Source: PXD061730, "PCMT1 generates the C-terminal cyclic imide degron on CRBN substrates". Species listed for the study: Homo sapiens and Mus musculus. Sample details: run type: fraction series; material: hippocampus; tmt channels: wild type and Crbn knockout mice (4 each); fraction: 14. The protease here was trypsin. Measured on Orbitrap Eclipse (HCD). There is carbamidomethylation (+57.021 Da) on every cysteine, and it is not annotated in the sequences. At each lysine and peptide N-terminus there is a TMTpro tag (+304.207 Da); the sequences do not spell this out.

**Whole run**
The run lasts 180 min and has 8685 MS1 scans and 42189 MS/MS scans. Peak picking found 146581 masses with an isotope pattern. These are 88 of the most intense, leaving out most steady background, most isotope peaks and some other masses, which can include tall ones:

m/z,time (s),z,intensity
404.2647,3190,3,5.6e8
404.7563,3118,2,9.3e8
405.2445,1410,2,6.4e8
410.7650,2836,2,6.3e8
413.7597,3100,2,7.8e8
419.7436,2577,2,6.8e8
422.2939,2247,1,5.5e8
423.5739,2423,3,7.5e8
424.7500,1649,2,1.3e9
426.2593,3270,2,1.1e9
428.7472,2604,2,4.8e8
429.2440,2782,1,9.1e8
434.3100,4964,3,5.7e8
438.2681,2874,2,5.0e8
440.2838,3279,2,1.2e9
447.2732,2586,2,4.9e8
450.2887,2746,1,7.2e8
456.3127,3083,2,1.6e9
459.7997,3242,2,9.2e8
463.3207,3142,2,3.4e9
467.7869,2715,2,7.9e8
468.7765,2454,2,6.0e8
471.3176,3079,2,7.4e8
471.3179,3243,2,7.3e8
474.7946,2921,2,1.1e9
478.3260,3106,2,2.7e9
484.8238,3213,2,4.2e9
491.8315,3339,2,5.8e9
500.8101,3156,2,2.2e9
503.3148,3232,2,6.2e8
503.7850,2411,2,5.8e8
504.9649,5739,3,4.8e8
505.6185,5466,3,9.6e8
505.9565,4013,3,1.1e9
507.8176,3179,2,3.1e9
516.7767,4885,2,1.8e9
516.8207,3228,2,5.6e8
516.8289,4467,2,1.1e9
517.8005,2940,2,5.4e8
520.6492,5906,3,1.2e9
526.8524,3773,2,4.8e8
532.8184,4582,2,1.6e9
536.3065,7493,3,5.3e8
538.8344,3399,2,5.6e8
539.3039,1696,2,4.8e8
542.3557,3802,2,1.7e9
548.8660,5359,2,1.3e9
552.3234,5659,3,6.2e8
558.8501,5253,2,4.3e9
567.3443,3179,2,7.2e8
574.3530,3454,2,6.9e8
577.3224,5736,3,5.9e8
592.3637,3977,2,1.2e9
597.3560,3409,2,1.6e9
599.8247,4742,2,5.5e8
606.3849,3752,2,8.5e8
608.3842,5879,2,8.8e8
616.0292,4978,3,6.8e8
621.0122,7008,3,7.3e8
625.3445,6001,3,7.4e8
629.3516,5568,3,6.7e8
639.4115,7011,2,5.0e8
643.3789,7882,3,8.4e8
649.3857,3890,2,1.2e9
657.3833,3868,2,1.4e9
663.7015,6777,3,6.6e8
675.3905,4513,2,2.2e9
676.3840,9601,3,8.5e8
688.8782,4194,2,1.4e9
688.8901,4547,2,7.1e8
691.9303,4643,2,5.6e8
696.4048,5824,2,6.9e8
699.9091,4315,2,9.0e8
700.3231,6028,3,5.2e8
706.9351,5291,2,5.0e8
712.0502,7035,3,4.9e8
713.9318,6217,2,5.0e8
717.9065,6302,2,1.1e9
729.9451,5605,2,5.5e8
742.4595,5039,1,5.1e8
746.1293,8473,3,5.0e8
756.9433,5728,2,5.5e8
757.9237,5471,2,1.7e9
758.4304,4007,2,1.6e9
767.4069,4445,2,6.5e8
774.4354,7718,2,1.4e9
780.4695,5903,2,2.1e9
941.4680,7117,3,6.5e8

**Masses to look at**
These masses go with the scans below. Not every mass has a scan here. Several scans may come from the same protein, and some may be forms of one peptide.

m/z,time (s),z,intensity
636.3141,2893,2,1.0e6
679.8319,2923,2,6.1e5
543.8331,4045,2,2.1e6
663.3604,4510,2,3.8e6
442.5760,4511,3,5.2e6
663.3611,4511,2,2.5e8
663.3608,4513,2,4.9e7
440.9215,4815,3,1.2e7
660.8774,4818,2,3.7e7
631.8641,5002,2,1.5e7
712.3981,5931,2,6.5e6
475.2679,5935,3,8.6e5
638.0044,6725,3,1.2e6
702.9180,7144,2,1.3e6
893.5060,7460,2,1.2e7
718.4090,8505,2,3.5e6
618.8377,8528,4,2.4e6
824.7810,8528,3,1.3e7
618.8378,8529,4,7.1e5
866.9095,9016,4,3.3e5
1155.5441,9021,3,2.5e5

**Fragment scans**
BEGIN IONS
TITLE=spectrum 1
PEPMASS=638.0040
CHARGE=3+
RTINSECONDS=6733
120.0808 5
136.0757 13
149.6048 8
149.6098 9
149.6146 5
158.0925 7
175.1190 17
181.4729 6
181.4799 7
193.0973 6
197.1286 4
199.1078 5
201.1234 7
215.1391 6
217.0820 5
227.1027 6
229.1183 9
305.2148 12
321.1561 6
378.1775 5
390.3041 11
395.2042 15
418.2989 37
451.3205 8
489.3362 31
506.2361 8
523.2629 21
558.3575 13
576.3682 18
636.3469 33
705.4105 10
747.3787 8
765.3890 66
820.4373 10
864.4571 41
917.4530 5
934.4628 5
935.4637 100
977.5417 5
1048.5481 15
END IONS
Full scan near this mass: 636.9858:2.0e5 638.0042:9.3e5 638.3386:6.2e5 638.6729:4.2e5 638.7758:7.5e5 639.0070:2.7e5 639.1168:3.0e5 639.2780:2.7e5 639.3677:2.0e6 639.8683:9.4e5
Peak identities:
- 175.1190: y(1) +R
- 395.2042: y(3) +GY
- 523.2629: y(4) +Q
- 636.3469: y(5) +I
- 765.3890: y(6) +E
- 864.4571: y(7) +V
- 977.5417: y(8) +L
- 418.2989: b(1) +I
- 489.3362: b(2) +A
- 576.3682: b(3) +S
- 705.4105: b(4) +E
- 820.4373: b(5) +D
- 935.4637: b(6) +D
- 1048.5481: b(7) +L
- 158.0925: y(1)-NH3
- 321.1561: y(2)-NH3
- 378.1775: y(3)-NH3
- 506.2361: y(4)-NH3
- 747.3787: y(6)-H2O
- 558.3575: b(3)-H2O
- 917.4530: b(6)-H2O
- 390.3041: a(1)
- 201.1234: int. DL-CO
- 217.0820: int. SE
- 229.1183: int. DL
- 136.0757: imm Y
- 305.2148: whole tag
What it could be:
#1 IASEDDLVEIQGYR (prob. 99%)
From: Mitofusin-1 (Mfn1, Q811U4)

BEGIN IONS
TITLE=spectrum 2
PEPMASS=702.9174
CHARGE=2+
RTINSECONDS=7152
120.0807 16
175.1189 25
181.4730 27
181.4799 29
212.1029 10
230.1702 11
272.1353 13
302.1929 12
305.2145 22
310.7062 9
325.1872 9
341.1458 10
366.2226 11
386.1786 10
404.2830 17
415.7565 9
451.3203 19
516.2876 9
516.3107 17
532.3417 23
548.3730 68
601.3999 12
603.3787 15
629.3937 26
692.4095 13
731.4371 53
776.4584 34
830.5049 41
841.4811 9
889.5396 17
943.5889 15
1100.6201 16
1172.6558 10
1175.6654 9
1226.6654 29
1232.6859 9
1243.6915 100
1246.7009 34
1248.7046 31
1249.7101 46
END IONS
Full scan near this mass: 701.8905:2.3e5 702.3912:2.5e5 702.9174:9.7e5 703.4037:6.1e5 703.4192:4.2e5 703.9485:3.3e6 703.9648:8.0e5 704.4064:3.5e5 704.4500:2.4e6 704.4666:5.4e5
Peak identities:
- 175.1189: y(1) +R
- 516.2876: y(4) +LNN
- 516.3107: b(2) +PN
- 629.3937: b(3) +I
- 776.4584: b(4) +F
- 889.5396: b(5) +I
- 272.1353: y(2)-NH3
- 386.1786: y(3)-NH3
- 601.3999: a(3)
- 120.0807: imm F
- 305.2145: whole tag
What it could be:
#1 PNIFILNNR (prob. 99%)
From: Mitofusin-1 (Mfn1, Q811U4) (or a close relative)

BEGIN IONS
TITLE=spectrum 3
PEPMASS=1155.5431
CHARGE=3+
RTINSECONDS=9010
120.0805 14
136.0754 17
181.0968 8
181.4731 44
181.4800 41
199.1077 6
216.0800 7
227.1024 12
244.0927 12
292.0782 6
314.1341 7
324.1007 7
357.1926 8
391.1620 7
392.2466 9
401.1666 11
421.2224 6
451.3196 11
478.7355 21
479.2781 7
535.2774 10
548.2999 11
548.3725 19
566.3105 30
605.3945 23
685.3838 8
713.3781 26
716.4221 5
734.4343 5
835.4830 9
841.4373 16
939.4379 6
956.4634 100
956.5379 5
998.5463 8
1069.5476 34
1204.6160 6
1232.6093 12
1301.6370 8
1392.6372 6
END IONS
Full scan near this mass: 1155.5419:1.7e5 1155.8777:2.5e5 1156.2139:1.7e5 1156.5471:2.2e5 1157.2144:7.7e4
Peak identities:
- 451.3196: y(1) +K
- 548.3725: y(2) +P
- 605.3945: y(3) +G
- 734.4343: y(4) +E
- 835.4830: y(5) +T
- 998.5463: y(6) +Y
- 392.2466: b(1) +S
- 479.2781: b(2) +S
- 566.3105: b(3) +S
- 713.3781: b(4) +F
- 841.4373: b(5) +Q
- 956.4634: b(6) +D
- 1069.5476: b(7) +L
- 1232.6093: b(8) +Y
- 1392.6372: b(9) +C
- 716.4221: y(4)-H2O
- 548.2999: b(3)-H2O
- 939.4379: b(6)-NH3
- 685.3838: a(4)
- 1204.6160: a(8)
- 181.0968: int. PT-H2O
- 199.1077: int. PT
- 227.1024: int. PE
- 244.0927: int. QD
- 292.0782: int. CM
- 314.1341: int. PES
- 324.1007: int. YC
- 391.1620: int. FQD
- 401.1666: int. PTSD
- 120.0805: imm F
- 136.0754: imm Y
What it could be:
#1 SSSFQDLYCMMVPESPTSDYTEGPK (prob. 99%)
From: Diacylglycerol lipase-alpha (Dagla, Q6WQJ1)

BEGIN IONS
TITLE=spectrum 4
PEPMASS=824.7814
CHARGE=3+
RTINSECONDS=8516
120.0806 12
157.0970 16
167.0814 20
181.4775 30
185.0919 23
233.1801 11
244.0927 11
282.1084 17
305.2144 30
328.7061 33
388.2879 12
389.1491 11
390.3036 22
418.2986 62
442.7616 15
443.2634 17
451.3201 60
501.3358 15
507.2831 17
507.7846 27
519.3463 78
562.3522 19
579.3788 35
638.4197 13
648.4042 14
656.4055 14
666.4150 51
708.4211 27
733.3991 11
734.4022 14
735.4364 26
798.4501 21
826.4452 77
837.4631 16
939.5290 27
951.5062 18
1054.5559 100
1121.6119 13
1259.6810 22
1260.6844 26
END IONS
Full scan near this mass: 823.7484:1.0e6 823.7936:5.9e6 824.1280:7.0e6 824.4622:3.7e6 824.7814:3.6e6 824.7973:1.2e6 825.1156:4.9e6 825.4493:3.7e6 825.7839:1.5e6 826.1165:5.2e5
Peak identities:
- 451.3201: y(1) +K
- 579.3788: y(2) +Q
- 708.4211: y(3) +E
- 837.4631: y(4) +E
- 951.5062: y(5) +N
- 1121.6119: y(7) +GL
- 418.2986: b(1) +I
- 519.3463: b(2) +T
- 666.4150: b(3) +F
- 826.4452: b(4) +C
- 939.5290: b(5) +I
- 1054.5559: b(6) +D
- 562.3522: y(2)-NH3
- 501.3358: b(2)-H2O
- 648.4042: b(3)-H2O
- 390.3036: a(1)
- 638.4197: a(3)
- 798.4501: a(4)
- 157.0970: int. PS-CO
- 167.0814: int. PS-H2O
- 185.0919: int. PS
- 244.0927: int. NE
- 389.1491: int. CID
- 120.0806: imm F
- 305.2144: whole tag
What it could be:
#1 ITFCIDPSLGLNEEQK (prob. 99%)
From: Isobutyryl-CoA dehydrogenase, mitochondrial (Acad8, Q9D7B6)

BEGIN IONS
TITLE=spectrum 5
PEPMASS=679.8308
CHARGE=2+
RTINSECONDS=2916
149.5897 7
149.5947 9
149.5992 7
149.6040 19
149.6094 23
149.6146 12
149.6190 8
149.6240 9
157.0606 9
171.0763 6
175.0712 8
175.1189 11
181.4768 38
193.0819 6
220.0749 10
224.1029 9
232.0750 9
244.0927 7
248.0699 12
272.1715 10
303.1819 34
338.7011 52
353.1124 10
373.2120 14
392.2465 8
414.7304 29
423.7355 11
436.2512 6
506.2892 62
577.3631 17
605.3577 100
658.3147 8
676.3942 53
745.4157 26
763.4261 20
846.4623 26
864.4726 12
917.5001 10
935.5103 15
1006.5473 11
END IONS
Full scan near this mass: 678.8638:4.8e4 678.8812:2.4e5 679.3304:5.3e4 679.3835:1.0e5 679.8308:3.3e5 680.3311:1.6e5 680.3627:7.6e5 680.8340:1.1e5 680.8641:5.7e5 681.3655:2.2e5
Peak identities:
- 193.0819: y(2) +SS
- 353.1124: y(3) +C
- 392.2465: b(1) +S
- 506.2892: b(2) +N
- 605.3577: b(3) +V
- 676.3942: b(4) +A
- 763.4261: b(5) +S
- 864.4726: b(6) +T
- 935.5103: b(7) +A
- 1006.5473: b(8) +A
- 175.0712: y(2)-H2O
- 745.4157: b(5)-H2O
- 846.4623: b(6)-H2O
- 917.5001: b(7)-H2O
- 577.3631: a(3)
- 220.0749: int. CS-CO
- 232.0750: int. AC
- 248.0699: int. CS
What it could be:
#1 SNVASTAACSS (prob. 99%)
From: Alpha-internexin (Ina, P46660)

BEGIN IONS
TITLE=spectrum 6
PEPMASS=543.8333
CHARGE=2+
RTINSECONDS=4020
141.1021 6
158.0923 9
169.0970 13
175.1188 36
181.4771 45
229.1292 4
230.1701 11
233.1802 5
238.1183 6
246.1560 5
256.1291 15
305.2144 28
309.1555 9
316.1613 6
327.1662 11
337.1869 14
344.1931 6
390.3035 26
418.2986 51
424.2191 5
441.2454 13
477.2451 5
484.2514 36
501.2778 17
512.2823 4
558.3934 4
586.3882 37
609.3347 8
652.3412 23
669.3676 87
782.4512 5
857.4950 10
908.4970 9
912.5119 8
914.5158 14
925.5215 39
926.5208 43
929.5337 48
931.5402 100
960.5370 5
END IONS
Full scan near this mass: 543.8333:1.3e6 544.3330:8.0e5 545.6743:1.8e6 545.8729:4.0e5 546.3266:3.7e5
Peak identities:
- 175.1188: y(1) +R
- 246.1560: y(2) +A
- 501.2778: y(5) +PAS
- 669.3676: y(7) +PA
- 418.2986: b(1) +L
- 586.3882: b(3) +PA
- 158.0923: y(1)-NH3
- 229.1292: y(2)-NH3
- 316.1613: y(3)-NH3
- 484.2514: y(5)-NH3
- 652.3412: y(7)-NH3
- 390.3035: a(1)
- 558.3934: a(3)
- 141.1021: int. PA-CO
- 169.0970: int. PA
- 238.1183: int. PAS-H2O
- 256.1291: int. PAS
- 327.1662: int. APAS
- 337.1869: int. PAPA
- 424.2191: int. PAPAS
- 305.2144: whole tag
What it could be:
#1 LPAPASAR (prob. 95%)
From: Receptor-type tyrosine-protein phosphatase N2 (Ptprn2, P80560)

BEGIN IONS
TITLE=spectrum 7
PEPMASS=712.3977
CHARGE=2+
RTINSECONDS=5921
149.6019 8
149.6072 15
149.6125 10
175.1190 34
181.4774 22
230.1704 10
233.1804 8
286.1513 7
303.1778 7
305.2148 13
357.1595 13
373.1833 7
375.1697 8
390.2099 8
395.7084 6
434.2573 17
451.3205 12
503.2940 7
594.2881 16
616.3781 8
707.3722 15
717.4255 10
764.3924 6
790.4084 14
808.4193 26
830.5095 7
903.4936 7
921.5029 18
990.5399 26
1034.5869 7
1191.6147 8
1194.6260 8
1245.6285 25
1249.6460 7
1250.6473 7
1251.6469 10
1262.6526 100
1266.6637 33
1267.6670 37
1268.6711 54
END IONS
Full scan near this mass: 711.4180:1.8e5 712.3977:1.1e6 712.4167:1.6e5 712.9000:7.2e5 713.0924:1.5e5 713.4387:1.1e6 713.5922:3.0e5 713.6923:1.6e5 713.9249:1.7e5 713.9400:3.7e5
Peak identities:
- 175.1190: y(1) +R
- 303.1778: y(2) +Q
- 390.2099: y(3) +S
- 503.2940: y(4) +L
- 616.3781: y(5) +L
- 717.4255: y(6) +T
- 830.5095: y(7) +L
- 990.5399: y(8) +C
- 434.2573: b(1) +E
- 594.2881: b(2) +C
- 707.3722: b(3) +L
- 808.4193: b(4) +T
- 921.5029: b(5) +L
- 1034.5869: b(6) +L
- 286.1513: y(2)-NH3
- 373.1833: y(3)-NH3
- 790.4084: b(4)-H2O
- 903.4936: b(5)-H2O
- 357.1595: int. CLT-H2O
- 375.1697: int. CLT
- 305.2148: whole tag
What it could be:
#1 ECLTLLSQR (prob. 99%)
From: Metaxin-1 (Mtx1, P47802)

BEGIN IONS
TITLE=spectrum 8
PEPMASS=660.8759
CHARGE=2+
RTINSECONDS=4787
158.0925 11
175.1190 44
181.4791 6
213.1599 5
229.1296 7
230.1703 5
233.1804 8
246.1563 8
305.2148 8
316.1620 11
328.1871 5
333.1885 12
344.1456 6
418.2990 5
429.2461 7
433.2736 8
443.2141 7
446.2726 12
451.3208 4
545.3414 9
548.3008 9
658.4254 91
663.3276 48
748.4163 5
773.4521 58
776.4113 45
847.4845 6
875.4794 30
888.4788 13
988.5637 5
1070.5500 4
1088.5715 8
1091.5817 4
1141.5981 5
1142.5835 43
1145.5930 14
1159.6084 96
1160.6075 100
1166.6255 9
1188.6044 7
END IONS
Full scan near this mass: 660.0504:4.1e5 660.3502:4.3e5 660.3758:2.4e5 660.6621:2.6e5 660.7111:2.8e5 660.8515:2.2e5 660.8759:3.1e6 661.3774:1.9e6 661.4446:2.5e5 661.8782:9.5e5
Peak identities:
- 175.1190: y(1) +R
- 246.1563: y(2) +A
- 333.1885: y(3) +S
- 446.2726: y(4) +I
- 545.3414: y(5) +V
- 658.4254: y(6) +L
- 773.4521: y(7) +D
- 888.4788: y(8) +D
- 433.2736: b(1) +Q
- 548.3008: b(2) +D
- 663.3276: b(3) +D
- 776.4113: b(4) +L
- 875.4794: b(5) +V
- 988.5637: b(6) +I
- 158.0925: y(1)-NH3
- 229.1296: y(2)-NH3
- 316.1620: y(3)-NH3
- 429.2461: y(4)-NH3
- 748.4163: a(4)
- 847.4845: a(5)
- 213.1599: int. LV
- 328.1871: int. DLV
- 344.1456: int. DDL
- 443.2141: int. DDLV
- 305.2148: whole tag
What it could be:
#1 QDDLVISAR (prob. 99%)
From: Diacylglycerol lipase-alpha (Dagla, Q6WQJ1)

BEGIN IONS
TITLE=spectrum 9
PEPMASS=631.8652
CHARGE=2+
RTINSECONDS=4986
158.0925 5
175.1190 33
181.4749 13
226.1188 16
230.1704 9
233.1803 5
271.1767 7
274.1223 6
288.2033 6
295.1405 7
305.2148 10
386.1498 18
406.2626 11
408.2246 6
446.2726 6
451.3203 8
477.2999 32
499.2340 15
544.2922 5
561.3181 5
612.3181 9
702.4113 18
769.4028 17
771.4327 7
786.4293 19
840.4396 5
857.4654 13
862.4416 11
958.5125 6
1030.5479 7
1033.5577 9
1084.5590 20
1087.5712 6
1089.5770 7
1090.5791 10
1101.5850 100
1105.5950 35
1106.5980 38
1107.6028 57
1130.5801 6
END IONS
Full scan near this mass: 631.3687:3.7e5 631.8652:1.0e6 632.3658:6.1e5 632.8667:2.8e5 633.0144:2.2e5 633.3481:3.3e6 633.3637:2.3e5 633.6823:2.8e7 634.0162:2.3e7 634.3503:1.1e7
Peak identities:
- 175.1190: y(1) +R
- 288.2033: y(2) +L
- 561.3181: y(4) +CL
- 786.4293: y(6) +PQ
- 857.4654: y(7) +A
- 406.2626: b(1) +T
- 477.2999: b(2) +A
- 702.4113: b(4) +PQ
- 862.4416: b(5) +C
- 158.0925: y(1)-NH3
- 271.1767: y(2)-NH3
- 544.2922: y(4)-NH3
- 769.4028: y(6)-NH3
- 840.4396: y(7)-NH3
- 386.1498: int. PQC
- 499.2340: int. PQCL
- 612.3181: int. PQCLL
- 305.2148: whole tag
What it could be:
#1 TAPQCLLR (prob. 99%)
From: Ubiquitin-conjugating enzyme E2 Z (Ube2z, Q3UE37)

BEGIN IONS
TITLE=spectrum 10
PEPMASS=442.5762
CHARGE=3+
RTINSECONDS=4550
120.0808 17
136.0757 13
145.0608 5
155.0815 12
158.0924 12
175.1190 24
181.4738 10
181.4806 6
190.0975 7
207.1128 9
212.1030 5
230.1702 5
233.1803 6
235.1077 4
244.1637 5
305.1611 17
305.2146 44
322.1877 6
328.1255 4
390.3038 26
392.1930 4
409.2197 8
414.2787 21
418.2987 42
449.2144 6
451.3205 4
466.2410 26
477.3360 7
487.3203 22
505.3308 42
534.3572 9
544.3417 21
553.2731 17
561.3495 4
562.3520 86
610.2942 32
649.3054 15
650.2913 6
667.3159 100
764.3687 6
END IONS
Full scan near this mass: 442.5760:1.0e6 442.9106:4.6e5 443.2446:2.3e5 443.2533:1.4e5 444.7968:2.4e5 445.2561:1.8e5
Peak identities:
- 175.1190: y(1) +R
- 322.1877: y(2) +F
- 409.2197: y(3) +S
- 466.2410: y(4) +G
- 553.2731: y(5) +S
- 610.2942: y(6) +G
- 667.3159: y(7) +G
- 764.3687: y(8) +P
- 418.2987: b(1) +L
- 505.3308: b(2) +S
- 562.3520: b(3) +G
- 158.0924: y(1)-NH3
- 305.1611: y(2)-NH3
- 392.1930: y(3)-NH3
- 449.2144: y(4)-NH3
- 649.3054: y(7)-H2O
- 650.2913: y(7)-NH3
- 487.3203: b(2)-H2O
- 544.3417: b(3)-H2O
- 390.3038: a(1)
- 477.3360: a(2)
- 534.3572: a(3)
- 145.0608: int. SG
- 155.0815: int. GP
- 207.1128: int. SF-CO
- 212.1030: int. GPG
- 235.1077: int. SF
- 120.0808: imm F
- 305.2146: whole tag
What it could be:
#1 LSGPGGSGSFR (prob. 99%)
From: Alpha-internexin (Ina, P46660)

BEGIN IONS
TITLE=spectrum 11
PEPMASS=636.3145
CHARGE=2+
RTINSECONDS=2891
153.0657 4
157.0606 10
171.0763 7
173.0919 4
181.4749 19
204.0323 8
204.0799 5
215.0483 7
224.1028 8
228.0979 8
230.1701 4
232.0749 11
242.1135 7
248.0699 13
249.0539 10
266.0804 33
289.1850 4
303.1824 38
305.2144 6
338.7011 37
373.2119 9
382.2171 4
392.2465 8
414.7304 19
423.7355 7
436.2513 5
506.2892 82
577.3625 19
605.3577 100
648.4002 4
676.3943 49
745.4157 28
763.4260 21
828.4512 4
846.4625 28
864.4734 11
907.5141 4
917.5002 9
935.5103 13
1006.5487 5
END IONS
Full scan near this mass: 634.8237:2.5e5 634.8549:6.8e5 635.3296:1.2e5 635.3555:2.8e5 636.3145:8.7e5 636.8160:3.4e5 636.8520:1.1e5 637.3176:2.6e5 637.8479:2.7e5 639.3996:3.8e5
Against scan 5, this peptide measures about 87.03 Da lighter. Recurring here: that scan's b(1), b(2), b(3), b(4), b(5), b(6), b(7) and b(8). Moved by the same mass: that scan's y(3) to 266.0804 (y(2) here).
Peak identities:
- 266.0804: y(2) +CS
- 392.2465: b(1) +S
- 506.2892: b(2) +N
- 605.3577: b(3) +V
- 676.3943: b(4) +A
- 763.4260: b(5) +S
- 864.4734: b(6) +T
- 935.5103: b(7) +A
- 1006.5487: b(8) +A
- 248.0699: y(2)-H2O
- 745.4157: b(5)-H2O
- 846.4625: b(6)-H2O
- 917.5002: b(7)-H2O
- 577.3625: a(3)
- 648.4002: a(4)
- 907.5141: a(7)
- 173.0919: int. TA
- 204.0799: int. AC-CO
- 232.0749: int. AC
- 305.2144: whole tag
What it could be:
#1 SNVASTAACS (prob. 99%)
From: Alpha-internexin (Ina, P46660)

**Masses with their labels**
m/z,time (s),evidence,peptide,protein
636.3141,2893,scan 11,SNVASTAACS,Ina
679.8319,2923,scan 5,SNVASTAACSS,Ina
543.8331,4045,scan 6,LPAPASAR,Ptprn2
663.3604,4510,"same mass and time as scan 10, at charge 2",LSGPGGSGSFR,Ina
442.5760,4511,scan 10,LSGPGGSGSFR,Ina
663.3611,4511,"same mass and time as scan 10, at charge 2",LSGPGGSGSFR,Ina
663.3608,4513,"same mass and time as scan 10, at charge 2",LSGPGGSGSFR,Ina
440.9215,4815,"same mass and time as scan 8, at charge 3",QDDLVISAR,Dagla
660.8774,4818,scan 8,QDDLVISAR,Dagla
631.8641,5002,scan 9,TAPQCLLR,Ube2z
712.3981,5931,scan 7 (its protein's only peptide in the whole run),ECLTLLSQR,Mtx1 (rests on one peptide)
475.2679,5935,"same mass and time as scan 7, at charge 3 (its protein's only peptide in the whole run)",ECLTLLSQR,Mtx1 (rests on one peptide)
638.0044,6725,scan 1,IASEDDLVEIQGYR,Mfn1
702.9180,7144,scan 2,PNIFILNNR,Mfn1 (or a close relative)
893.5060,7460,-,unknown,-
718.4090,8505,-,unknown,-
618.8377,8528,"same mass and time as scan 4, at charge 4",ITFCIDPSLGLNEEQK,Acad8
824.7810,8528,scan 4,ITFCIDPSLGLNEEQK,Acad8
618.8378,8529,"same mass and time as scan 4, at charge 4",ITFCIDPSLGLNEEQK,Acad8
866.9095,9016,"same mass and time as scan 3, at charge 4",SSSFQDLYCMMVPESPTSDYTEGPK,Dagla
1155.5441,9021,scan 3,SSSFQDLYCMMVPESPTSDYTEGPK,Dagla

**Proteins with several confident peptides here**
- Scans 1 and 2: 2 peptides of Mitofusin-1 (Mfn1, Q811U4). These scans cover residues 48-61 and 230-238 of its 741 residues. 1 of the peptides could also come from a close relative.
- Scans 3 and 8: 2 peptides of Diacylglycerol lipase-alpha (Dagla, Q6WQJ1). These scans cover residues 929-953 and 1036-1044 of its 1044 residues.
- Scans 5, 10 and 11: 3 peptides of Alpha-internexin (Ina, P46660). These scans cover residues 29-39 and 46-56 of its 501 residues.